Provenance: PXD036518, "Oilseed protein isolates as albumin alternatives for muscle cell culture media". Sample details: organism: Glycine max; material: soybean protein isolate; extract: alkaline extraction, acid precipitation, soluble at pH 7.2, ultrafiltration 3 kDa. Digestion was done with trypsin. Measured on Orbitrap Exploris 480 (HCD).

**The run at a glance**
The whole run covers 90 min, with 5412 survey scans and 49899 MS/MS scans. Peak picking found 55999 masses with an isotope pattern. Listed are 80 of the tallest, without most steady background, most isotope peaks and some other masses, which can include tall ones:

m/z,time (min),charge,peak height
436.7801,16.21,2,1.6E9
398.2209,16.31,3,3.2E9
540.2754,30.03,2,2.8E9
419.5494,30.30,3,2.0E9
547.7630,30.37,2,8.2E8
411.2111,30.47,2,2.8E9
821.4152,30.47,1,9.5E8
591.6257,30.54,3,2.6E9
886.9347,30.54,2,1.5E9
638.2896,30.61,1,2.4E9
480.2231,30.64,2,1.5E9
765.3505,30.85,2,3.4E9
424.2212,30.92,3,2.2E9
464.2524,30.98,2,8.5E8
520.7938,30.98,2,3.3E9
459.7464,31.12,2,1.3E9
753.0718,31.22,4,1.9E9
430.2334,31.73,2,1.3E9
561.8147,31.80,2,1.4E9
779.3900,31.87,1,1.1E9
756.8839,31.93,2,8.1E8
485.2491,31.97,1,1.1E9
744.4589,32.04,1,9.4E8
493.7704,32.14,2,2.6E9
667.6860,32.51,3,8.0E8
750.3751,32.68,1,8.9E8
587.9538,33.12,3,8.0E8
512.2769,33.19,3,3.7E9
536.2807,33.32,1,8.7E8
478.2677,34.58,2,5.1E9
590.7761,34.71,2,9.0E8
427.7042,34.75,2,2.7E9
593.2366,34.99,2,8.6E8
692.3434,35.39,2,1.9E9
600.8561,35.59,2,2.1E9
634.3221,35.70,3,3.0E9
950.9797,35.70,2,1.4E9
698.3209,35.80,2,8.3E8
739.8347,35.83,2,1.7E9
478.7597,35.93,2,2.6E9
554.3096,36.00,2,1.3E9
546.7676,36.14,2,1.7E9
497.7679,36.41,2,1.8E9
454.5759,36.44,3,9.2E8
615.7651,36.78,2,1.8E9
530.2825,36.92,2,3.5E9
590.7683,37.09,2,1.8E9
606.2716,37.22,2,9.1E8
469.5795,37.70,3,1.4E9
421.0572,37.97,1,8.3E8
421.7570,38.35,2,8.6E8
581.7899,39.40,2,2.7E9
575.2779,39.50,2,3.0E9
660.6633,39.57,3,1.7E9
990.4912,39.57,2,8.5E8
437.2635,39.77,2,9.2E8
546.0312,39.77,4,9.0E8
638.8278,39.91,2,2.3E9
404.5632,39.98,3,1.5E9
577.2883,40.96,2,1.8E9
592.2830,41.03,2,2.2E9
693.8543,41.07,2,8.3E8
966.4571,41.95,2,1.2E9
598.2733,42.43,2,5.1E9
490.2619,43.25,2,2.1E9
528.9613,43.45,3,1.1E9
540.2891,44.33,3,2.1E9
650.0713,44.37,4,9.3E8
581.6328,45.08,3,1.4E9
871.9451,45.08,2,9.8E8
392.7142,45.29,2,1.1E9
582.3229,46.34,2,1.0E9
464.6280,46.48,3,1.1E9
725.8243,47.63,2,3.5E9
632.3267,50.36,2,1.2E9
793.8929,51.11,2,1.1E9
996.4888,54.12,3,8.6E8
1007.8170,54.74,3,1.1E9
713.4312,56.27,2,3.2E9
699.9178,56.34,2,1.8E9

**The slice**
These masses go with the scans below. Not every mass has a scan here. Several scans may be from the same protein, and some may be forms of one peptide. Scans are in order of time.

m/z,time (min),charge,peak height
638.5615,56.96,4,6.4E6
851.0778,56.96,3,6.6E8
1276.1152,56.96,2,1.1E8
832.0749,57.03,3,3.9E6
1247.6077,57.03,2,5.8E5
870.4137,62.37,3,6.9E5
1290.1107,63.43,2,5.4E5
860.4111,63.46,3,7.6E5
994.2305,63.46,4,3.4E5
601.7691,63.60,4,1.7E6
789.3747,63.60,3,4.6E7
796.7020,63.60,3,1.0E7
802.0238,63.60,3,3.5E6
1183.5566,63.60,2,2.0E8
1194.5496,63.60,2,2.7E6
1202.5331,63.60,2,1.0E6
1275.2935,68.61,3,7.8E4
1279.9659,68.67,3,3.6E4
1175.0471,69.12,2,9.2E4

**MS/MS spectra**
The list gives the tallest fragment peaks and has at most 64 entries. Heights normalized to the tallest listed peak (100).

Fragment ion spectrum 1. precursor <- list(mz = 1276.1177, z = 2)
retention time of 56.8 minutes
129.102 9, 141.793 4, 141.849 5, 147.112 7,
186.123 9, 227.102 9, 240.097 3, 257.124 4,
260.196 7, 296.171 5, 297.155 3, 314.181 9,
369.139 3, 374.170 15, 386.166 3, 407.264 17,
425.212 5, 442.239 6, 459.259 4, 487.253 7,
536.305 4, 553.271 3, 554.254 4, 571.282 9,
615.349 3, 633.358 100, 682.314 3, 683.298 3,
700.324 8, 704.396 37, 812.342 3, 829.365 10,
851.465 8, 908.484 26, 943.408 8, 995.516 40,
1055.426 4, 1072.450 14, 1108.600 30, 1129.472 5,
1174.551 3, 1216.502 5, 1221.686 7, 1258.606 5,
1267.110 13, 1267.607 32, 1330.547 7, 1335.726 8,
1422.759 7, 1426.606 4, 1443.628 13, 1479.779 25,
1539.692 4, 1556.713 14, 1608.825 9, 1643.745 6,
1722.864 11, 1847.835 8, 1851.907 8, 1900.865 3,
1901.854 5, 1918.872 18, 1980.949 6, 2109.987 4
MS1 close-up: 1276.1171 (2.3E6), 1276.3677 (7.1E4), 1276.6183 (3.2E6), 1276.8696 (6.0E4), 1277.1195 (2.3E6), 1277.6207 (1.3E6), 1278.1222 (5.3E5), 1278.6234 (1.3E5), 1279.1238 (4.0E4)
Best match: GKQQEEENEGSNILSGFAPEFLK 99%
Fragment ions:
129.102 9 "y1-18", 141.793 4 "?", 141.849 5 "?", 147.112 7 "y1",
186.123 9 "b2", 227.102 9 "int. PE", 240.097 3 "?", 257.124 4 "int. QQ",
260.196 7 "y2", 296.171 5 "b3-18", 297.155 3 "b3-17", 314.181 9 "b3",
369.139 3 "?", 374.170 15 "int. PEF", 386.166 3 "int. QQE", 407.264 17 "y3",
425.212 5 "b4-17", 442.239 6 "b4", 459.259 4 "?", 487.253 7 "int. PEFL",
536.305 4 "y4", 553.271 3 "b5-18", 554.254 4 "b5-17", 571.282 9 "b5",
615.349 3 "y5-18", 633.358 100 "y5", 682.314 3 "b6-18", 683.298 3 "b6-17",
700.324 8 "b6", 704.396 37 "y6", 812.342 3 "b7-17", 829.365 10 "b7",
851.465 8 "y7", 908.484 26 "y8", 943.408 8 "b8", 995.516 40 "y9",
1055.426 4 "b9-17", 1072.450 14 "b9", 1108.600 30 "y10", 1129.472 5 "b10",
1174.551 3 "y21-18^2", 1216.502 5 "b11", 1221.686 7 "y11", 1258.606 5 "?",
1267.110 13 "p-18^2", 1267.607 32 "p-17^2", 1330.547 7 "b12", 1335.726 8 "y12",
1422.759 7 "y13", 1426.606 4 "b13-17", 1443.628 13 "b13", 1479.779 25 "y14",
1539.692 4 "b14-17", 1556.713 14 "b14", 1608.825 9 "y15", 1643.745 6 "b15",
1722.864 11 "y16", 1847.835 8 "b17", 1851.907 8 "y17", 1900.865 3 "b18-18",
1901.854 5 "b18-17", 1918.872 18 "b18", 1980.949 6 "y18", 2109.987 4 "y19"

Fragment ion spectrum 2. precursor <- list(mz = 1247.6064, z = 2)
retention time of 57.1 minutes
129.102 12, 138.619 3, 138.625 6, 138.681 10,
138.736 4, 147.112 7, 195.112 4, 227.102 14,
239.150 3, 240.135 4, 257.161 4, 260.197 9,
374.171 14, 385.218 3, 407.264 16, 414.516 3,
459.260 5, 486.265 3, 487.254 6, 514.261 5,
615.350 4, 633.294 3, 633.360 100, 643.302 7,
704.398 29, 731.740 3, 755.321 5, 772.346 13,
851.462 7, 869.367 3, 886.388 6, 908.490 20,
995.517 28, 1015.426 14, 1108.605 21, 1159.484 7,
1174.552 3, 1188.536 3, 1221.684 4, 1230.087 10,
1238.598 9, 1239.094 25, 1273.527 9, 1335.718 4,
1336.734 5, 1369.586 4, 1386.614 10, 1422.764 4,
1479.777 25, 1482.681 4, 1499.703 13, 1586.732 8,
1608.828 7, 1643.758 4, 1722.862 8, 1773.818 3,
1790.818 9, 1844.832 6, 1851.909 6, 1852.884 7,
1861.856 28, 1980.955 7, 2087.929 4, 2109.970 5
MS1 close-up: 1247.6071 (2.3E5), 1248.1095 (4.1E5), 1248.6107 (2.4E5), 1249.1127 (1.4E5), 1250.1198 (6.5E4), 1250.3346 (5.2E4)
Against scan 1, the neutral mass is about 57.02 Da lighter. Recurring here: that scan's y11, y12, y13, y14, y15, y16, y17 and y18. Shifted by that mass: that scan's b3 to 257.16 (b2 here), b4 to 385.22 (b3 here), b5 to 514.26 (b4 here), b6 to 643.30 (b5 here), b7 to 772.35 (b6 here).
Best match: KQQEEENEGSNILSGFAPEFLK 99%
Fragment ions:
129.102 12 "y1-18", 138.619 3 "?", 138.625 6 "?", 138.681 10 "?",
138.736 4 "?", 147.112 7 "y1", 195.112 4 "?", 227.102 14 "int. PE",
239.150 3 "b2-18", 240.135 4 "b2-17", 257.161 4 "b2", 260.197 9 "y2",
374.171 14 "int. PEF", 385.218 3 "b3", 407.264 16 "y3", 414.516 3 "?",
459.260 5 "?", 486.265 3 "a4", 487.254 6 "int. PEFL", 514.261 5 "b4",
615.350 4 "y5-18", 633.294 3 "?", 633.360 100 "y5", 643.302 7 "b5",
704.398 29 "y6", 731.740 3 "?", 755.321 5 "b6-17", 772.346 13 "b6",
851.462 7 "y7", 869.367 3 "b7-17", 886.388 6 "b7", 908.490 20 "y8",
995.517 28 "y9", 1015.426 14 "b8", 1108.605 21 "y10", 1159.484 7 "b10",
1174.552 3 "b21^2", 1188.536 3 "?", 1221.684 4 "y11", 1230.087 10 "?",
1238.598 9 "p-18^2", 1239.094 25 "p-17^2", 1273.527 9 "b11", 1335.718 4 "y12",
1336.734 5 "?", 1369.586 4 "b12-17", 1386.614 10 "b12", 1422.764 4 "y13",
1479.777 25 "y14", 1482.681 4 "b13-17", 1499.703 13 "b13", 1586.732 8 "b14",
1608.828 7 "y15", 1643.758 4 "b15", 1722.862 8 "y16", 1773.818 3 "?",
1790.818 9 "b16", 1844.832 6 "b17-17", 1851.909 6 "y17", 1852.884 7 "?",
1861.856 28 "b17", 1980.955 7 "y18", 2087.929 4 "b19", 2109.970 5 "?"

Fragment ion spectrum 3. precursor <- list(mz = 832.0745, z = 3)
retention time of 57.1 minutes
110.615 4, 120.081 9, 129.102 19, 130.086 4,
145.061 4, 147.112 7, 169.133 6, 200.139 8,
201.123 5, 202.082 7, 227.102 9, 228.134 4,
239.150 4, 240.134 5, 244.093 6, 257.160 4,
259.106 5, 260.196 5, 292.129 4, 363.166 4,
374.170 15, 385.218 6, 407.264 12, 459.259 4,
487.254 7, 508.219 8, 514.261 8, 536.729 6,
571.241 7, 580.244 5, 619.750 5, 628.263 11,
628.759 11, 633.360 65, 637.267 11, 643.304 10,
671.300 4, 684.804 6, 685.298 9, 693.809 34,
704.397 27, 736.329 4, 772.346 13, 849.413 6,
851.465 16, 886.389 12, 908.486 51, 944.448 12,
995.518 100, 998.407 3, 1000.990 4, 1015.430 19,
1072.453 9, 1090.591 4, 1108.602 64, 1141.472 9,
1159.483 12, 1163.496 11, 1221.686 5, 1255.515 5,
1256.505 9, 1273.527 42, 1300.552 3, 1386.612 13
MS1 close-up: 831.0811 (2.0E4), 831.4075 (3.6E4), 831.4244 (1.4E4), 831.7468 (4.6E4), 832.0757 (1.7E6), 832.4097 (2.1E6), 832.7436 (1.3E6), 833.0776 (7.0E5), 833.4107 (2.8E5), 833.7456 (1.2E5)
Same neutral mass as scan 2, at another charge and at about the same time. The peaks in common include scan 2's y3, y5, y6, y7, y8, y9, y10 and y11.
Best match: KQQEEENEGSNILSGFAPEFLK 99%
Fragment ions:
110.615 4 "?", 120.081 9 "b2-18^2", 129.102 19 "y1-18", 130.086 4 "y1-17",
145.061 4 "int. GS", 147.112 7 "y1", 169.133 6 "?", 200.139 8 "int. NI-28",
201.123 5 "int. LS", 202.082 7 "int. SN", 227.102 9 "int. PE", 228.134 4 "int. NI",
239.150 4 "b2-18", 240.134 5 "b2-17", 244.093 6 "int. EN", 257.160 4 "b2",
259.106 5 "int. GSN", 260.196 5 "y2", 292.129 4 "int. SGF", 363.166 4 "int. SGFA",
374.170 15 "int. PEF", 385.218 6 "b3", 407.264 12 "y3", 459.259 4 "?",
487.254 7 "int. PEFL", 508.219 8 "b8^2", 514.261 8 "b4", 536.729 6 "b9^2",
571.241 7 "b10-18^2", 580.244 5 "b10^2", 619.750 5 "?", 628.263 11 "b11-18^2",
628.759 11 "b11-17^2", 633.360 65 "y5", 637.267 11 "b11^2", 643.304 10 "b5",
671.300 4 "?", 684.804 6 "b12-18^2", 685.298 9 "b12-17^2", 693.809 34 "b12^2",
704.397 27 "y6", 736.329 4 "?", 772.346 13 "b6", 849.413 6 "?",
851.465 16 "y7", 886.389 12 "b7", 908.486 51 "y8", 944.448 12 "?",
995.518 100 "y9", 998.407 3 "b8-17", 1000.990 4 "?", 1015.430 19 "b8",
1072.453 9 "b9", 1090.591 4 "y10-18", 1108.602 64 "y10", 1141.472 9 "b10-18",
1159.483 12 "b10", 1163.496 11 "?", 1221.686 5 "y11", 1255.515 5 "b11-18",
1256.505 9 "b11-17", 1273.527 42 "b11", 1300.552 3 "?", 1386.612 13 "b12"

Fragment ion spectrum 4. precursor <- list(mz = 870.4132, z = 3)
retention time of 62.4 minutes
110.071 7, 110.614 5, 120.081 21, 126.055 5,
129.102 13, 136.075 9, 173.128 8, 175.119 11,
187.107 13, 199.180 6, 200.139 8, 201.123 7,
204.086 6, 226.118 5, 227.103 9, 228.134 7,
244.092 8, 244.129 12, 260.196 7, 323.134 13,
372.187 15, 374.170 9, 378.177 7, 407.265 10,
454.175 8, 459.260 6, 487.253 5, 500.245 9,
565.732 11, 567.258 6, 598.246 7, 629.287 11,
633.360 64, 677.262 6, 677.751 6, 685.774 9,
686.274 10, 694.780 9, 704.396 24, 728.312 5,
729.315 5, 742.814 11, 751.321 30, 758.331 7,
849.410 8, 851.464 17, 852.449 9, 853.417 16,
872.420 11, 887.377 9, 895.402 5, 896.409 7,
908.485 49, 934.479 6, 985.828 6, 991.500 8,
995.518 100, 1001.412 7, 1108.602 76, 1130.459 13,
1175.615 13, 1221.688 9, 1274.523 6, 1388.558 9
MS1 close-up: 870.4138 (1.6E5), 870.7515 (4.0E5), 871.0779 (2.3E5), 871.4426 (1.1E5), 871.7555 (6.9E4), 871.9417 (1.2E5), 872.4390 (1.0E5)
Relative to scan 1, this peptide measures about 58.00 Da heavier. Shared peaks include scan 1's y3, y5, y6, y7, y8, y9, y10 and y11. Moved by the same mass: that scan's b3 to 372.19, b4 to 500.25, b5 to 629.29, b6 to 758.33, b7 to 887.38.
Best match: GK[Carboxymethyl]QQEEENEGSNILSGFAPEFLK 75%; another sequence or form 25%
Fragment ions:
110.071 7 "?", 110.614 5 "?", 120.081 21 "imm(F)", 126.055 5 "?",
129.102 13 "y1-18", 136.075 9 "?", 173.128 8 "int. LS-28", 175.119 11 "?",
187.107 13 "?", 199.180 6 "?", 200.139 8 "int. NI-28", 201.123 7 "int. LS",
204.086 6 "?", 226.118 5 "b2-18", 227.103 9 "b2-17", 228.134 7 "int. NI",
244.092 8 "int. EN", 244.129 12 "b2", 260.196 7 "y2", 323.134 13 "?",
372.187 15 "b3", 374.170 9 "int. PEF", 378.177 7 "?", 407.265 10 "y3",
454.175 8 "?", 459.260 6 "?", 487.253 5 "int. PEFL", 500.245 9 "b4",
565.732 11 "b9^2", 567.258 6 "?", 598.246 7 "?", 629.287 11 "b5",
633.360 64 "y5", 677.262 6 "?", 677.751 6 "?", 685.774 9 "b12-18^2",
686.274 10 "b12-17^2", 694.780 9 "b12^2", 704.396 24 "y6", 728.312 5 "?",
729.315 5 "?", 742.814 11 "b13-17^2", 751.321 30 "b13^2", 758.331 7 "b6",
849.410 8 "?", 851.464 17 "y7", 852.449 9 "?", 853.417 16 "y16-17^2",
872.420 11 "?", 887.377 9 "b7", 895.402 5 "?", 896.409 7 "?",
908.485 49 "y8", 934.479 6 "?", 985.828 6 "?", 991.500 8 "?",
995.518 100 "y9", 1001.412 7 "b8", 1108.602 76 "y10", 1130.459 13 "b9",
1175.615 13 "?", 1221.688 9 "y11", 1274.523 6 "?", 1388.558 9 "b12"

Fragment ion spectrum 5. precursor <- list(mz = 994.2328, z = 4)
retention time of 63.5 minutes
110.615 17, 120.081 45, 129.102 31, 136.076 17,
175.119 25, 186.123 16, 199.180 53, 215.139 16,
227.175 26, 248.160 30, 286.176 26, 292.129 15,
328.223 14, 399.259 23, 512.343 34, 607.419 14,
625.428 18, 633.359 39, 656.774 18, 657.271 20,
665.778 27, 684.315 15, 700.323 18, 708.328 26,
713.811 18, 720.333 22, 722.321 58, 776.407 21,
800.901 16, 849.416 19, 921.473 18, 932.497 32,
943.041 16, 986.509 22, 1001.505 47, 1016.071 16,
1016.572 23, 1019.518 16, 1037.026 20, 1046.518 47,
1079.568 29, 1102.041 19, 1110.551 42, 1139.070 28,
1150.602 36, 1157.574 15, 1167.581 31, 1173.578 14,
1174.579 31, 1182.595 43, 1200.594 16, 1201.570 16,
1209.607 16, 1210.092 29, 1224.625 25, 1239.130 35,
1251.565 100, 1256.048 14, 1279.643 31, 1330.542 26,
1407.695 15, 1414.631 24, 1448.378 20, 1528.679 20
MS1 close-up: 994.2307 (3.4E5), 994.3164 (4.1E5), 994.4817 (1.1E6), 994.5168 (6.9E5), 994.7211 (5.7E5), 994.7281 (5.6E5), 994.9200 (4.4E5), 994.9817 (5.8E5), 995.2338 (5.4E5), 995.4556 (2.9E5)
Best match: GKQQEEENEGSNILSGFAPEFLK[Hex]EAFGVNM[Oxidation]QIVR 40%; another sequence or form 60%
Fragment ions:
110.615 17 "?", 120.081 45 "imm(F)", 129.102 31 "?", 136.076 17 "?",
175.119 25 "y1", 186.123 16 "b2", 199.180 53 "?", 215.139 16 "?",
227.175 26 "?", 248.160 30 "?", 286.176 26 "?", 292.129 15 "int. SGF",
328.223 14 "?", 399.259 23 "?", 512.343 34 "?", 607.419 14 "?",
625.428 18 "?", 633.359 39 "?", 656.774 18 "b12-18^2", 657.271 20 "b12-17^2",
665.778 27 "b12^2", 684.315 15 "?", 700.323 18 "b6", 708.328 26 "?",
713.811 18 "b13-17^2", 720.333 22 "?", 722.321 58 "b13^2", 776.407 21 "y6",
800.901 16 "?", 849.416 19 "?", 921.473 18 "?", 932.497 32 "y8",
943.041 16 "?", 986.509 22 "?", 1001.505 47 "?", 1016.071 16 "?",
1016.572 23 "?", 1019.518 16 "y16-18^2", 1037.026 20 "?", 1046.518 47 "?",
1079.568 29 "y9", 1102.041 19 "?", 1110.551 42 "?", 1139.070 28 "?",
1150.602 36 "y10", 1157.574 15 "y19-17^2", 1167.581 31 "?", 1173.578 14 "?",
1174.579 31 "?", 1182.595 43 "?", 1200.594 16 "y20-18^2", 1201.570 16 "?",
1209.607 16 "y20^2", 1210.092 29 "?", 1224.625 25 "?", 1239.130 35 "?",
1251.565 100 "?", 1256.048 14 "?", 1279.643 31 "y11", 1330.542 26 "b12",
1407.695 15 "?", 1414.631 24 "?", 1448.378 20 "?", 1528.679 20 "?"

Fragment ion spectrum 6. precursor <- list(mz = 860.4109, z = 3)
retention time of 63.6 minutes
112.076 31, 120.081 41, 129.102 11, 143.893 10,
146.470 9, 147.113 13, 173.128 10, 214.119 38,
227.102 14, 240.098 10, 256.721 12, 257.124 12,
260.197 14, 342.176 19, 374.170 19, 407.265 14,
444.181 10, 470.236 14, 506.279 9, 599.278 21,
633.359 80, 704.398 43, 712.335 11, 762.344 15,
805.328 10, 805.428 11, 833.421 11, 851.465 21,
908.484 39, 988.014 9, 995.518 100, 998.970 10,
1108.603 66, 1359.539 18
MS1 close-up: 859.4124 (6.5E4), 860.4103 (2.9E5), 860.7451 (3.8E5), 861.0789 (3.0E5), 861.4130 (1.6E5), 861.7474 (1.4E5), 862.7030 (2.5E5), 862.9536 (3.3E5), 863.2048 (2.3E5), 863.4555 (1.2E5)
Relative to scan 1, the neutral mass is about 27.99 Da heavier. The peaks in common include that scan's y2, y3, y5, y6, y7, y8, y9 and y10. Moved by the same mass: that scan's b2 to 214.12, b3 to 342.18, b4 to 470.24, b5 to 599.28.
Best match: GK[Formyl]QQEEENEGSNILSGFAPEFLK 85%; another sequence or form 15%
Fragment ions:
112.076 31 "?", 120.081 41 "imm(F)", 129.102 11 "y1-18", 143.893 10 "?",
146.470 9 "?", 147.113 13 "y1", 173.128 10 "?", 214.119 38 "b2",
227.102 14 "int. PE", 240.098 10 "?", 256.721 12 "?", 257.124 12 "int. QQ",
260.197 14 "y2", 342.176 19 "b3", 374.170 19 "int. PEF", 407.265 14 "y3",
444.181 10 "?", 470.236 14 "b4", 506.279 9 "?", 599.278 21 "b5",
633.359 80 "y5", 704.398 43 "y6", 712.335 11 "?", 762.344 15 "?",
805.328 10 "?", 805.428 11 "?", 833.421 11 "?", 851.465 21 "y7",
908.484 39 "y8", 988.014 9 "?", 995.518 100 "y9", 998.970 10 "?",
1108.603 66 "y10", 1359.539 18 "?"

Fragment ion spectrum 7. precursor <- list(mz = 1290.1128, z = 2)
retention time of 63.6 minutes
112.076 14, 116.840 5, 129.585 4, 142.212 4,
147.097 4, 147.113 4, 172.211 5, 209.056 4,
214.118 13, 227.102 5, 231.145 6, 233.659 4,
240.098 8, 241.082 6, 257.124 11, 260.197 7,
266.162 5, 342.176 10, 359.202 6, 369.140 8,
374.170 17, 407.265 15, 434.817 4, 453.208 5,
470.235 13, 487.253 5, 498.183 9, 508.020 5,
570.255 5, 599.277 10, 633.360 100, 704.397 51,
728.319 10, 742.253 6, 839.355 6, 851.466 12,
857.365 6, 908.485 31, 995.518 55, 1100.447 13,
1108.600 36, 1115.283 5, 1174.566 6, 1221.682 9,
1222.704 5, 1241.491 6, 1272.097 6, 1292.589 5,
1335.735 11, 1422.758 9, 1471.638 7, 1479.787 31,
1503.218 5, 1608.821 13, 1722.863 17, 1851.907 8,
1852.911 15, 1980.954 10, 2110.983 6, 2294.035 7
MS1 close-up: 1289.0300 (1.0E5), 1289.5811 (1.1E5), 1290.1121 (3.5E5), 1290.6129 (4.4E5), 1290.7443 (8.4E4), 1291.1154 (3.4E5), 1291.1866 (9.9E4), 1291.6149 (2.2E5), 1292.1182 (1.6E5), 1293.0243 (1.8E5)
The same neutral mass as scan 6, at another charge and at about the same time. Shared peaks include scan 6's y2, y3, y5, y6, y7, y8, y9 and y10.
Best match: GK[Formyl]QQEEENEGSNILSGFAPEFLK 85%; another sequence or form 15%
Fragment ions:
112.076 14 "?", 116.840 5 "?", 129.585 4 "?", 142.212 4 "?",
147.097 4 "?", 147.113 4 "y1", 172.211 5 "?", 209.056 4 "?",
214.118 13 "b2", 227.102 5 "int. PE", 231.145 6 "?", 233.659 4 "?",
240.098 8 "?", 241.082 6 "?", 257.124 11 "int. QQ", 260.197 7 "y2",
266.162 5 "?", 342.176 10 "b3", 359.202 6 "?", 369.140 8 "?",
374.170 17 "int. PEF", 407.265 15 "y3", 434.817 4 "?", 453.208 5 "b4-17",
470.235 13 "b4", 487.253 5 "int. PEFL", 498.183 9 "?", 508.020 5 "?",
570.255 5 "?", 599.277 10 "b5", 633.360 100 "y5", 704.397 51 "y6",
728.319 10 "b6", 742.253 6 "?", 839.355 6 "b7-18", 851.466 12 "y7",
857.365 6 "b7", 908.485 31 "y8", 995.518 55 "y9", 1100.447 13 "b9",
1108.600 36 "y10", 1115.283 5 "?", 1174.566 6 "?", 1221.682 9 "y11",
1222.704 5 "?", 1241.491 6 "?", 1272.097 6 "?", 1292.589 5 "?",
1335.735 11 "y12", 1422.758 9 "y13", 1471.638 7 "b13", 1479.787 31 "y14",
1503.218 5 "?", 1608.821 13 "y15", 1722.863 17 "y16", 1851.907 8 "y17",
1852.911 15 "y17 13C", 1980.954 10 "y18", 2110.983 6 "?", 2294.035 7 "?"

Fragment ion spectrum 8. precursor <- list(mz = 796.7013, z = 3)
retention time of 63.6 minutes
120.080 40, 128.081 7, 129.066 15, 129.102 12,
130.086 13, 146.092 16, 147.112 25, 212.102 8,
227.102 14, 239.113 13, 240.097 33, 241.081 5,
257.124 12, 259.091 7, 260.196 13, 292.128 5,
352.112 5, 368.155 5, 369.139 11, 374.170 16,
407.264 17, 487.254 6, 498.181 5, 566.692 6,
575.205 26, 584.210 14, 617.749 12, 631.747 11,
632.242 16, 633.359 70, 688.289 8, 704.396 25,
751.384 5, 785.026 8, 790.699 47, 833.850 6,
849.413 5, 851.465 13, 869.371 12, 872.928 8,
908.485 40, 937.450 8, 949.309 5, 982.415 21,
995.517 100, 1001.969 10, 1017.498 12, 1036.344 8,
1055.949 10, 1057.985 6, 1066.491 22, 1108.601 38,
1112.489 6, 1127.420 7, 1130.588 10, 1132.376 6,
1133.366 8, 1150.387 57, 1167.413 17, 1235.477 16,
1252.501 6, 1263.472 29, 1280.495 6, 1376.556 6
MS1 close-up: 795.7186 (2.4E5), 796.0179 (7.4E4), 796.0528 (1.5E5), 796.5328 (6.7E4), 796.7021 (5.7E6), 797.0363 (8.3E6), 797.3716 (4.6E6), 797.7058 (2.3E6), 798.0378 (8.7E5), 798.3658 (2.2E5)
Against scan 2, this peptide measures about 106.12 Da lighter. The peaks in common include that scan's y2, y3, y5, y6, y7, y8, y9 and y10. Moved by the same mass: that scan's b11 to 1167.41 (b10 here), b12 to 1280.50 (b11 here).
Best match: QQEEENEGSNILSGFAPEFLK plus a sodium ion in place of a proton (+21.982 Da), site not determined 90%
Fragment ions:
120.080 40 "imm(F)", 128.081 7 "?", 129.066 15 "?", 129.102 12 "y1-18",
130.086 13 "y1-17", 146.092 16 "?", 147.112 25 "y1", 212.102 8 "?",
227.102 14 "int. PE", 239.113 13 "b2-18", 240.097 33 "b2-17", 241.081 5 "int. EE-18",
257.124 12 "b2", 259.091 7 "int. EE", 260.196 13 "y2", 292.128 5 "int. SGF",
352.112 5 "?", 368.155 5 "b3-18", 369.139 11 "b3-17", 374.170 16 "int. PEF",
407.264 17 "y3", 487.254 6 "int. PEFL", 498.181 5 "b4-17", 566.692 6 "?",
575.205 26 "?", 584.210 14 "?", 617.749 12 "?", 631.747 11 "?",
632.242 16 "?", 633.359 70 "y5", 688.289 8 "?", 704.396 25 "y6",
751.384 5 "?", 785.026 8 "?", 790.699 47 "p-18^3", 833.850 6 "?",
849.413 5 "?", 851.465 13 "y7", 869.371 12 "?", 872.928 8 "y16^2",
908.485 40 "y8", 937.450 8 "y17^2", 949.309 5 "b8-17", 982.415 21 "?",
995.517 100 "y9", 1001.969 10 "y18^2", 1017.498 12 "?", 1036.344 8 "b9-17",
1055.949 10 "?", 1057.985 6 "y19-17^2", 1066.491 22 "y19^2", 1108.601 38 "y10",
1112.489 6 "?", 1127.420 7 "?", 1130.588 10 "?", 1132.376 6 "?",
1133.366 8 "?", 1150.387 57 "b10-17", 1167.413 17 "b10", 1235.477 16 "?",
1252.501 6 "a11", 1263.472 29 "b11-17", 1280.495 6 "b11", 1376.556 6 "b12-17"

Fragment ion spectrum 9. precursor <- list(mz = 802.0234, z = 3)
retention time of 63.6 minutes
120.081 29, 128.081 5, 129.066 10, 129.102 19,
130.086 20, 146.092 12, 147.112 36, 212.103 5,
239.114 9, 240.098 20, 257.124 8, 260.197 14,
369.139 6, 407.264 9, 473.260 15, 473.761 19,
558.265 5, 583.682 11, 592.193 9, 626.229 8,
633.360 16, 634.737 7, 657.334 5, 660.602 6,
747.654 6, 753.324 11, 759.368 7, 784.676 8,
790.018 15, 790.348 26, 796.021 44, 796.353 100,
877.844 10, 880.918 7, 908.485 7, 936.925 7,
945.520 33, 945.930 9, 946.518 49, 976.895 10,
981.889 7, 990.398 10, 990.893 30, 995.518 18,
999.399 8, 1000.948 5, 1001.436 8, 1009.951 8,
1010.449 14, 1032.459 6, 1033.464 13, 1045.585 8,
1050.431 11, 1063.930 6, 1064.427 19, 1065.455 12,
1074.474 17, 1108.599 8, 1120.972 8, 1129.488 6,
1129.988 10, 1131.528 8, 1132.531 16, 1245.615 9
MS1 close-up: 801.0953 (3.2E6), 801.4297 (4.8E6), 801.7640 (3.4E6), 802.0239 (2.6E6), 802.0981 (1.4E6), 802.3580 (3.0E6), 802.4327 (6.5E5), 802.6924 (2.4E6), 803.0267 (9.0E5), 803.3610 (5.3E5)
Compared with scan 8, the neutral mass is about 15.97 Da heavier. Shared peaks include that scan's b2, y1, y2, y3, y5, y8, y9 and y10. Moved by the same mass, divided by the ion's charge: scan 8's y16^2 to 880.92, y18^2 to 1009.95, y19^2 to 1074.47.
Best match: QQEEENEGSNILSGFAPEFLK + a calcium ion in place of two protons (+37.947 Da) (site open) 90%
Fragment ions:
120.081 29 "imm(F)", 128.081 5 "?", 129.066 10 "?", 129.102 19 "y1-18",
130.086 20 "y1-17", 146.092 12 "?", 147.112 36 "y1", 212.103 5 "?",
239.114 9 "b2-18", 240.098 20 "b2-17", 257.124 8 "b2", 260.197 14 "y2",
369.139 6 "b3-17", 407.264 9 "y3", 473.260 15 "?", 473.761 19 "?",
558.265 5 "?", 583.682 11 "?", 592.193 9 "?", 626.229 8 "?",
633.360 16 "y5", 634.737 7 "?", 657.334 5 "?", 660.602 6 "?",
747.654 6 "?", 753.324 11 "?", 759.368 7 "?", 784.676 8 "?",
790.018 15 "?", 790.348 26 "?", 796.021 44 "p-18^3", 796.353 100 "p-17^3",
877.844 10 "?", 880.918 7 "y16^2", 908.485 7 "y8", 936.925 7 "y17-17^2",
945.520 33 "?", 945.930 9 "?", 946.518 49 "?", 976.895 10 "?",
981.889 7 "?", 990.398 10 "?", 990.893 30 "?", 995.518 18 "y9",
999.399 8 "?", 1000.948 5 "y18-18^2", 1001.436 8 "y18-17^2", 1009.951 8 "y18^2",
1010.449 14 "y18^2 13C", 1032.459 6 "?", 1033.464 13 "?", 1045.585 8 "?",
1050.431 11 "?", 1063.930 6 "?", 1064.427 19 "?", 1065.455 12 "?",
1074.474 17 "y19^2", 1108.599 8 "y10", 1120.972 8 "?", 1129.488 6 "y20-18^2",
1129.988 10 "y20-17^2", 1131.528 8 "?", 1132.531 16 "?", 1245.615 9 "?"

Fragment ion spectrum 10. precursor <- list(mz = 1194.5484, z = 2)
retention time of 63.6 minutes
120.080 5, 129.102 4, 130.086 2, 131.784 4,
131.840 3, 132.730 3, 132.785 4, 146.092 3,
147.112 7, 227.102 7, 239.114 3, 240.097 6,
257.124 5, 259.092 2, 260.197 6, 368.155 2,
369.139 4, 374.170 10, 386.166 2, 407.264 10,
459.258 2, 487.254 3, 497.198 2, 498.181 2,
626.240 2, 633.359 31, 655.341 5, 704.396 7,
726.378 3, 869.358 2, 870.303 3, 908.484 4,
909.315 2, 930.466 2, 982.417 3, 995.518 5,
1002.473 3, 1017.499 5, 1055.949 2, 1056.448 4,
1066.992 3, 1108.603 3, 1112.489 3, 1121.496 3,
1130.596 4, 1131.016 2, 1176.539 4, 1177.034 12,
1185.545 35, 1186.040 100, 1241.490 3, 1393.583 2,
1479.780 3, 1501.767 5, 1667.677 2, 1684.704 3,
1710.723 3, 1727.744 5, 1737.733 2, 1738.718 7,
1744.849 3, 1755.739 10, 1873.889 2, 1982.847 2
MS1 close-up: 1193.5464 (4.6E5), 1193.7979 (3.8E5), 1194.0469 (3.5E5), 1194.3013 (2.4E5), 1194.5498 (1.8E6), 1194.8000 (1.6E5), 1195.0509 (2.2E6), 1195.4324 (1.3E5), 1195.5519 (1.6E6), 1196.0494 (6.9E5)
The same neutral mass as scan 8, at another charge and at about the same time. Shared peaks include scan 8's y1, y2, y3, y5, y6, y8, y9 and y10.
Best match: QQEEENEGSNILSGFAPEFLK and a sodium ion in place of a proton (+21.982 Da), position not fixed by the fragments 90%
Fragment ions:
120.080 5 "imm(F)", 129.102 4 "y1-18", 130.086 2 "y1-17", 131.784 4 "?",
131.840 3 "?", 132.730 3 "?", 132.785 4 "?", 146.092 3 "?",
147.112 7 "y1", 227.102 7 "int. PE", 239.114 3 "b2-18", 240.097 6 "b2-17",
257.124 5 "b2", 259.092 2 "int. EE", 260.197 6 "y2", 368.155 2 "b3-18",
369.139 4 "b3-17", 374.170 10 "int. PEF", 386.166 2 "b3", 407.264 10 "y3",
459.258 2 "?", 487.254 3 "int. PEFL", 497.198 2 "b4-18", 498.181 2 "b4-17",
626.240 2 "b5-18", 633.359 31 "y5", 655.341 5 "?", 704.396 7 "y6",
726.378 3 "?", 869.358 2 "?", 870.303 3 "?", 908.484 4 "y8",
909.315 2 "b7", 930.466 2 "?", 982.417 3 "?", 995.518 5 "y9",
1002.473 3 "?", 1017.499 5 "?", 1055.949 2 "?", 1056.448 4 "?",
1066.992 3 "?", 1108.603 3 "y10", 1112.489 3 "?", 1121.496 3 "?",
1130.596 4 "?", 1131.016 2 "?", 1176.539 4 "?", 1177.034 12 "?",
1185.545 35 "p-18^2", 1186.040 100 "p-17^2", 1241.490 3 "?", 1393.583 2 "b12",
1479.780 3 "y14", 1501.767 5 "?", 1667.677 2 "b15-17", 1684.704 3 "b15",
1710.723 3 "?", 1727.744 5 "a16", 1737.733 2 "b16-18", 1738.718 7 "b16-17",
1744.849 3 "y16", 1755.739 10 "b16", 1873.889 2 "y17", 1982.847 2 "?"

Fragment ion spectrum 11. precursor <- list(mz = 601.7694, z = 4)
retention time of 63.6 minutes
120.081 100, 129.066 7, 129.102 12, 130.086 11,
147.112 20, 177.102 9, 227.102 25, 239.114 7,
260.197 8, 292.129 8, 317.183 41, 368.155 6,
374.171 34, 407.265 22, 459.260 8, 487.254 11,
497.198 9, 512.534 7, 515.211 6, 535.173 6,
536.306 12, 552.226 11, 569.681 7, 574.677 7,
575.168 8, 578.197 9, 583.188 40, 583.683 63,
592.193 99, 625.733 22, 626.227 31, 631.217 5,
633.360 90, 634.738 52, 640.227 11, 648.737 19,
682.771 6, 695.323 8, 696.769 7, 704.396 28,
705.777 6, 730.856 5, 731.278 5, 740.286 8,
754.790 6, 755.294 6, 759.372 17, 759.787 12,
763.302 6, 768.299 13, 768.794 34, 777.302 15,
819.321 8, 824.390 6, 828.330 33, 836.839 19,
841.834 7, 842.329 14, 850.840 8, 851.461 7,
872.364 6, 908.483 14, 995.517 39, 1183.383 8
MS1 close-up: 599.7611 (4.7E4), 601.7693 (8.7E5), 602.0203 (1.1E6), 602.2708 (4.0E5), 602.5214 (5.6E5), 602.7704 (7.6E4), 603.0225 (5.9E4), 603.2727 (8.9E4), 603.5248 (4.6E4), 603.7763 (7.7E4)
The same neutral mass and time as scan 9, whose y2, y3, y5, y8 and y9 recur. So this is probably the same peptide, though this scan can't settle it alone.
Best match: no confident match

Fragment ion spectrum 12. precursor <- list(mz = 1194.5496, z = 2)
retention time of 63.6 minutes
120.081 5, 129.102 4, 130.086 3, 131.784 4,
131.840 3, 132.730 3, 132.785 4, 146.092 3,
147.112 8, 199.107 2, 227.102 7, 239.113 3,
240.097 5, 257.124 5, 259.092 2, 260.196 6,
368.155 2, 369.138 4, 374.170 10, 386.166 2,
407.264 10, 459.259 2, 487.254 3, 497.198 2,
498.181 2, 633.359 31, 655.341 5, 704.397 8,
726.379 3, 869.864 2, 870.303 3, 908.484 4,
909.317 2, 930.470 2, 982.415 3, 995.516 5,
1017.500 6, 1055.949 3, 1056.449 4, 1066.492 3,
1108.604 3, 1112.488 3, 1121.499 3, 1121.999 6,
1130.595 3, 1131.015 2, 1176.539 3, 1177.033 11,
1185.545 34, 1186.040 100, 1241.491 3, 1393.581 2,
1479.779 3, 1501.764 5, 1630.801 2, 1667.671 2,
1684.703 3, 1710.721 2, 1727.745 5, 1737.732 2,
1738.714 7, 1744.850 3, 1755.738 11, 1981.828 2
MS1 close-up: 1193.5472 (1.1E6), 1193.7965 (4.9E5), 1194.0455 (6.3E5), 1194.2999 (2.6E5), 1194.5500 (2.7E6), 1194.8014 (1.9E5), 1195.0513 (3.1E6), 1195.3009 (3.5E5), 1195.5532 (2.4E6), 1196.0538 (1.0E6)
The same precursor as scan 10 and at about the same time. Shared peaks include that scan's y3, y5, y6, y8, y9, y10, y14 and y16.
Best match: QQEEENEGSNILSGFAPEFLK with a sodium ion in place of a proton (+21.982 Da); the site is not settled 90%
Fragment ions:
120.081 5 "imm(F)", 129.102 4 "y1-18", 130.086 3 "y1-17", 131.784 4 "?",
131.840 3 "?", 132.730 3 "?", 132.785 4 "?", 146.092 3 "?",
147.112 8 "y1", 199.107 2 "int. PE-28", 227.102 7 "int. PE", 239.113 3 "b2-18",
240.097 5 "b2-17", 257.124 5 "b2", 259.092 2 "int. EE", 260.196 6 "y2",
368.155 2 "b3-18", 369.138 4 "b3-17", 374.170 10 "int. PEF", 386.166 2 "b3",
407.264 10 "y3", 459.259 2 "?", 487.254 3 "int. PEFL", 497.198 2 "b4-18",
498.181 2 "b4-17", 633.359 31 "y5", 655.341 5 "?", 704.397 8 "y6",
726.379 3 "?", 869.864 2 "?", 870.303 3 "?", 908.484 4 "y8",
909.317 2 "b7", 930.470 2 "?", 982.415 3 "?", 995.516 5 "y9",
1017.500 6 "?", 1055.949 3 "?", 1056.449 4 "?", 1066.492 3 "y19^2",
1108.604 3 "y10", 1112.488 3 "?", 1121.499 3 "?", 1121.999 6 "y20-17^2",
1130.595 3 "?", 1131.015 2 "?", 1176.539 3 "?", 1177.033 11 "?",
1185.545 34 "p-18^2", 1186.040 100 "p-17^2", 1241.491 3 "?", 1393.581 2 "b12",
1479.779 3 "y14", 1501.764 5 "?", 1630.801 2 "y15", 1667.671 2 "b15-17",
1684.703 3 "b15", 1710.721 2 "?", 1727.745 5 "a16", 1737.732 2 "b16-18",
1738.714 7 "b16-17", 1744.850 3 "y16", 1755.738 11 "b16", 1981.828 2 "b18"

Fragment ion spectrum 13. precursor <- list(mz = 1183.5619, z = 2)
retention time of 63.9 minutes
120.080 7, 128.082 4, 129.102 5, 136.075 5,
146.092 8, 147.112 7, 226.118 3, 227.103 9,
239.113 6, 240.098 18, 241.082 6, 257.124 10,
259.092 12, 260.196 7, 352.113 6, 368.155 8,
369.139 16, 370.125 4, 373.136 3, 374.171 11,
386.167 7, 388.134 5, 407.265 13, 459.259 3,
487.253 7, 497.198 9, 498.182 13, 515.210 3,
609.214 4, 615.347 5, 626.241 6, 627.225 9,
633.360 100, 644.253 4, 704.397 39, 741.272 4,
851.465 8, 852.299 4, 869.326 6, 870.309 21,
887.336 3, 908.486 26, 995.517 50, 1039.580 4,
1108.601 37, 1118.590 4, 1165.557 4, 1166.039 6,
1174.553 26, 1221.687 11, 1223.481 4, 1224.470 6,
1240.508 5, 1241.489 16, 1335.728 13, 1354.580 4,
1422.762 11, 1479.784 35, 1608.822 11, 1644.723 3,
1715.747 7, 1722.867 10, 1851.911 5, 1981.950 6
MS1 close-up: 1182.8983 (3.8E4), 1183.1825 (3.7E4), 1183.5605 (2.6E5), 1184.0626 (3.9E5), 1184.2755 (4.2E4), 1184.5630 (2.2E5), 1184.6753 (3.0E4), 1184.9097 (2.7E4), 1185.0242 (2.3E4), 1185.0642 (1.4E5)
Against scan 8, this peptide measures about 21.97 Da lighter. Shared peaks include scan 8's y2, y3, y5, y6, y7, y8, y9 and y10.
Best match: QQEEENEGSNILSGFAPEFLK 99%
Fragment ions:
120.080 7 "imm(F)", 128.082 4 "?", 129.102 5 "y1-18", 136.075 5 "?",
146.092 8 "?", 147.112 7 "y1", 226.118 3 "?", 227.103 9 "int. PE",
239.113 6 "b2-18", 240.098 18 "b2-17", 241.082 6 "int. EE-18", 257.124 10 "b2",
259.092 12 "int. EE", 260.196 7 "y2", 352.113 6 "?", 368.155 8 "b3-18",
369.139 16 "b3-17", 370.125 4 "int. EEE-18", 373.136 3 "int. EEN", 374.171 11 "int. PEF",
386.167 7 "b3", 388.134 5 "int. EEE", 407.265 13 "y3", 459.259 3 "?",
487.253 7 "int. PEFL", 497.198 9 "b4-18", 498.182 13 "b4-17", 515.210 3 "b4",
609.214 4 "?", 615.347 5 "y5-18", 626.241 6 "b5-18", 627.225 9 "b5-17",
633.360 100 "y5", 644.253 4 "b5", 704.397 39 "y6", 741.272 4 "b6-17",
851.465 8 "y7", 852.299 4 "?", 869.326 6 "b7-18", 870.309 21 "b7-17",
887.336 3 "b7", 908.486 26 "y8", 995.517 50 "y9", 1039.580 4 "?",
1108.601 37 "y10", 1118.590 4 "?", 1165.557 4 "?", 1166.039 6 "?",
1174.553 26 "p-18^2", 1221.687 11 "y11", 1223.481 4 "?", 1224.470 6 "?",
1240.508 5 "b11-18", 1241.489 16 "b11-17", 1335.728 13 "y12", 1354.580 4 "b12-17",
1422.762 11 "y13", 1479.784 35 "y14", 1608.822 11 "y15", 1644.723 3 "b15-18",
1715.747 7 "b16-18", 1722.867 10 "y16", 1851.911 5 "y17", 1981.950 6 "?"

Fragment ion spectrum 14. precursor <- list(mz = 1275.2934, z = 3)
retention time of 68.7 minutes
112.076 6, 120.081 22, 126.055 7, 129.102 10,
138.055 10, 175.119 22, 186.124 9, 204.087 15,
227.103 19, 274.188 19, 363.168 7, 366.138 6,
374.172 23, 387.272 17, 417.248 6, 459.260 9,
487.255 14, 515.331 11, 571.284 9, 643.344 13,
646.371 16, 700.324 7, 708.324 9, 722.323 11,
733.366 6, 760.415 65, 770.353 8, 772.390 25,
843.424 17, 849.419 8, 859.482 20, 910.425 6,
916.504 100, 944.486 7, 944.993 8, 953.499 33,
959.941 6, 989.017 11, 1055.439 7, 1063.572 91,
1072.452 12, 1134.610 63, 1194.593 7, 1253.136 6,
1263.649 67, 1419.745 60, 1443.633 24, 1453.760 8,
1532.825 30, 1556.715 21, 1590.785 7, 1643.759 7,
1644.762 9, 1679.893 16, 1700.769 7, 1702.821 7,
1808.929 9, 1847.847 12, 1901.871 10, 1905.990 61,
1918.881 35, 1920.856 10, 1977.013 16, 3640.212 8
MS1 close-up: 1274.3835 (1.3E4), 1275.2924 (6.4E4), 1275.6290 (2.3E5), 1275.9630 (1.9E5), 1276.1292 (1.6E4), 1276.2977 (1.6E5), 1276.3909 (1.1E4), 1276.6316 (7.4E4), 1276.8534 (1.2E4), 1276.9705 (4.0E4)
Relative to scan 1, the neutral mass is about 1272.64 Da heavier. The peaks in common include that scan's b5, b6, b9, b13, b14, b15, b17 and b18. Moved by the same mass: scan 1's y1 to 1419.75 (y12 here), y2 to 1532.83 (y13 here), y3 to 1679.89 (y14 here), y4 to 1808.93 (y15 here), y5 to 1905.99 (y16 here).
Best match: GKQQEEENEGSNILSGFAPEFLK[Formyl]EAFGVNMQIVR 90%
Fragment ions:
112.076 6 "?", 120.081 22 "imm(F)", 126.055 7 "?", 129.102 10 "?",
138.055 10 "?", 175.119 22 "y1", 186.124 9 "b2", 204.087 15 "?",
227.103 19 "int. PE", 274.188 19 "y2", 363.168 7 "int. SGFA", 366.138 6 "?",
374.172 23 "int. PEF", 387.272 17 "y3", 417.248 6 "int. FLK[Formyl]", 459.260 9 "?",
487.255 14 "int. PEFL", 515.331 11 "y4", 571.284 9 "b5", 643.344 13 "int. PEFLK[Formyl]",
646.371 16 "y5", 700.324 7 "b6", 708.324 9 "?", 722.323 11 "b13^2",
733.366 6 "?", 760.415 65 "y6", 770.353 8 "b14-17^2", 772.390 25 "int. PEFLK[Formyl]E",
843.424 17 "?", 849.419 8 "?", 859.482 20 "y7", 910.425 6 "?",
916.504 100 "y8", 944.486 7 "y16-18^2", 944.993 8 "y16-17^2", 953.499 33 "y16^2",
959.941 6 "b18^2", 989.017 11 "y17^2", 1055.439 7 "?", 1063.572 91 "y9",
1072.452 12 "b9", 1134.610 63 "y10", 1194.593 7 "?", 1253.136 6 "?",
1263.649 67 "y11", 1419.745 60 "y12", 1443.633 24 "b13", 1453.760 8 "?",
1532.825 30 "y13", 1556.715 21 "b14", 1590.785 7 "?", 1643.759 7 "b15",
1644.762 9 "b15 13C", 1679.893 16 "y14", 1700.769 7 "b16", 1702.821 7 "?",
1808.929 9 "y15", 1847.847 12 "b17", 1901.871 10 "?", 1905.990 61 "y16",
1918.881 35 "b18", 1920.856 10 "?", 1977.013 16 "y17", 3640.212 8 "?"

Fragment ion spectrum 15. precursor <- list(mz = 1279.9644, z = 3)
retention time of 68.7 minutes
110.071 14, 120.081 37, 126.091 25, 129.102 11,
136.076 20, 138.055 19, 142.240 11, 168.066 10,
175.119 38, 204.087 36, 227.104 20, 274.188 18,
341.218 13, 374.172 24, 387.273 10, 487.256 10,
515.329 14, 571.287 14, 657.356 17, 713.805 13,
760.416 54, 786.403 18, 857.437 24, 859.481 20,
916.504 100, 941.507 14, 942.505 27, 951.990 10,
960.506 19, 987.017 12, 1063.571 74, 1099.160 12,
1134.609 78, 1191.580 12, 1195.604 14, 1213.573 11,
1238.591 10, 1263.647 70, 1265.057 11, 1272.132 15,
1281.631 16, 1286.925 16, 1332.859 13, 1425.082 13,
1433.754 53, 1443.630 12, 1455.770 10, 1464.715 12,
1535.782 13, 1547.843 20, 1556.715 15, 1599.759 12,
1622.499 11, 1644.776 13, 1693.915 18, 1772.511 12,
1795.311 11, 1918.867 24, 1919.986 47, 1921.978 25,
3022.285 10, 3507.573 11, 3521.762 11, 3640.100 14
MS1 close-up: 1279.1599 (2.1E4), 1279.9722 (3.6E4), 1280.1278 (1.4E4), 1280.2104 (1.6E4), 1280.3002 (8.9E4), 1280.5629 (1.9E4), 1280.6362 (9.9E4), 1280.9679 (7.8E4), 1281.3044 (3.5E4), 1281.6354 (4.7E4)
Best match: GKQQEEENEGSNILSGFAPEFLK[Acetyl]EAFGVNMQIVR 40%; another sequence or form 60%
Fragment ions:
110.071 14 "?", 120.081 37 "imm(F)", 126.091 25 "imm(K(ac)-17)", 129.102 11 "?",
136.076 20 "?", 138.055 19 "?", 142.240 11 "?", 168.066 10 "?",
175.119 38 "y1", 204.087 36 "?", 227.104 20 "int. PE", 274.188 18 "y2",
341.218 13 "int. NIL", 374.172 24 "int. PEF", 387.273 10 "y3", 487.256 10 "int. PEFL",
515.329 14 "y4", 571.287 14 "b5", 657.356 17 "int. PEFLK[Acetyl]", 713.805 13 "b13-17^2",
760.416 54 "y6", 786.403 18 "int. PEFLK[Acetyl]E", 857.437 24 "?", 859.481 20 "y7",
916.504 100 "y8", 941.507 14 "?", 942.505 27 "?", 951.990 10 "y16-17^2",
960.506 19 "y16^2", 987.017 12 "y17-18^2", 1063.571 74 "y9", 1099.160 12 "?",
1134.609 78 "y10", 1191.580 12 "?", 1195.604 14 "?", 1213.573 11 "?",
1238.591 10 "?", 1263.647 70 "y11", 1265.057 11 "?", 1272.132 15 "?",
1281.631 16 "?", 1286.925 16 "?", 1332.859 13 "?", 1425.082 13 "?",
1433.754 53 "y12", 1443.630 12 "b13", 1455.770 10 "?", 1464.715 12 "?",
1535.782 13 "?", 1547.843 20 "?", 1556.715 15 "b14", 1599.759 12 "?",
1622.499 11 "?", 1644.776 13 "?", 1693.915 18 "y14", 1772.511 12 "?",
1795.311 11 "?", 1918.867 24 "b18", 1919.986 47 "y16", 1921.978 25 "?",
3022.285 10 "?", 3507.573 11 "?", 3521.762 11 "?", 3640.100 14 "?"

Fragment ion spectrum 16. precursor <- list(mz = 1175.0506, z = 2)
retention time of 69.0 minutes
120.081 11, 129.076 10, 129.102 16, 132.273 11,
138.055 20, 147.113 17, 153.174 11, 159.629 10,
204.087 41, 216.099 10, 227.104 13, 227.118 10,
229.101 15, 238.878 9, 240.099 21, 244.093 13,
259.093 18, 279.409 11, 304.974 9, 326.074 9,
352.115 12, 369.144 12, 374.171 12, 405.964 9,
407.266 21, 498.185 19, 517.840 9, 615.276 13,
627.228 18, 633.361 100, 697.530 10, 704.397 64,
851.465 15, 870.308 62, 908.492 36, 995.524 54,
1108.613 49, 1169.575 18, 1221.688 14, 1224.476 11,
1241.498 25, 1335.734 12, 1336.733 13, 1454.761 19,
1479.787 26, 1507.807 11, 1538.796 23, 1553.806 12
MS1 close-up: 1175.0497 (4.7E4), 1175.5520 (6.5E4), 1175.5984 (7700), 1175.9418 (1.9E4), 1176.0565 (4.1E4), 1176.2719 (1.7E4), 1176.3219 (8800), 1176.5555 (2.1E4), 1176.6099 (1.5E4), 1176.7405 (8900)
Compared with scan 13, the neutral mass is about 17.02 Da lighter. Shared peaks include scan 13's y6, y7, y8, y9, y10, y11, y12 and y14. Shifted by that mass: that scan's b2 to 240.10, b3 to 369.14, b4 to 498.19, b5 to 627.23, b7 to 870.31.
Best match: [Gln->pyro-Glu]-QQEEENEGSNILSGFAPEFLK 99%
Fragment ions:
120.081 11 "imm(F)", 129.076 10 "?", 129.102 16 "y1-18", 132.273 11 "?",
138.055 20 "?", 147.113 17 "y1", 153.174 11 "?", 159.629 10 "?",
204.087 41 "?", 216.099 10 "int. EN-28", 227.104 13 "int. PE", 227.118 10 "?",
229.101 15 "?", 238.878 9 "?", 240.099 21 "b2", 244.093 13 "int. EN",
259.093 18 "int. EE", 279.409 11 "?", 304.974 9 "?", 326.074 9 "?",
352.115 12 "b3-17", 369.144 12 "b3", 374.171 12 "int. PEF", 405.964 9 "?",
407.266 21 "y3", 498.185 19 "b4", 517.840 9 "?", 615.276 13 "?",
627.228 18 "b5", 633.361 100 "y5", 697.530 10 "?", 704.397 64 "y6",
851.465 15 "y7", 870.308 62 "b7", 908.492 36 "y8", 995.524 54 "y9",
1108.613 49 "y10", 1169.575 18 "?", 1221.688 14 "y11", 1224.476 11 "b11-17",
1241.498 25 "b11", 1335.734 12 "y12", 1336.733 13 "y12 13C", 1454.761 19 "?",
1479.787 26 "y14", 1507.807 11 "?", 1538.796 23 "?", 1553.806 12 "?"

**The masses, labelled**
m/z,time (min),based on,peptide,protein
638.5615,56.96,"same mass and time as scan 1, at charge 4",GKQQEEENEGSNILSGFAPEFLK,GY2
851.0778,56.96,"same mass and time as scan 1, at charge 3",GKQQEEENEGSNILSGFAPEFLK,GY2
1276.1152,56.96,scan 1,GKQQEEENEGSNILSGFAPEFLK,GY2
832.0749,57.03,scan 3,KQQEEENEGSNILSGFAPEFLK,GY2
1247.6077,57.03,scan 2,KQQEEENEGSNILSGFAPEFLK,GY2
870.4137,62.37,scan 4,GK[Carboxymethyl]QQEEENEGSNILSGFAPEFLK (uncertain),"GY2, if the peptide is right"
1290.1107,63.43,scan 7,GK[Formyl]QQEEENEGSNILSGFAPEFLK,GY2
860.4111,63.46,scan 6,GK[Formyl]QQEEENEGSNILSGFAPEFLK,GY2
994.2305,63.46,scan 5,GKQQEEENEGSNILSGFAPEFLK[Hex]EAFGVNM[Oxidation]QIVR (only a guess),"GY2, if the peptide is right"
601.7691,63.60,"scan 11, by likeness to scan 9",QQEEENEGSNILSGFAPEFLK + a calcium ion in place of two protons (+37.947 Da) (site open),GY2
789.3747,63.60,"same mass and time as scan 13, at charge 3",QQEEENEGSNILSGFAPEFLK,GY2
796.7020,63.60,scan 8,QQEEENEGSNILSGFAPEFLK with a sodium ion in place of a proton (+21.982 Da); the site is not settled,GY2
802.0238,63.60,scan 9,"QQEEENEGSNILSGFAPEFLK plus a calcium ion in place of two protons (+37.947 Da), site not determined",GY2
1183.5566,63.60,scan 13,QQEEENEGSNILSGFAPEFLK,GY2
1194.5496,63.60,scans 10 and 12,"QQEEENEGSNILSGFAPEFLK and a sodium ion in place of a proton (+21.982 Da), position not fixed by the fragments",GY2
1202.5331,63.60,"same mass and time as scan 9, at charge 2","QQEEENEGSNILSGFAPEFLK and a calcium ion in place of two protons (+37.947 Da), position not fixed by the fragments",GY2
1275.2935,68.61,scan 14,GKQQEEENEGSNILSGFAPEFLK[Formyl]EAFGVNMQIVR,GY2
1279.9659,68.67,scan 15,GKQQEEENEGSNILSGFAPEFLK[Acetyl]EAFGVNMQIVR (only a guess),"GY2, if the peptide is right"
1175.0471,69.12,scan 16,[Gln->pyro-Glu]-QQEEENEGSNILSGFAPEFLK,GY2

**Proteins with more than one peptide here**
- Scans 1, 2, 3, 6, 7, 8, 9, 10, 12, 13, 14 and 16: 4 peptides of Glycinin G2 (GY2, P04405). These scans cover residues 205-238 of its 485 residues. Scans 4, 5 and 15 may belong here too.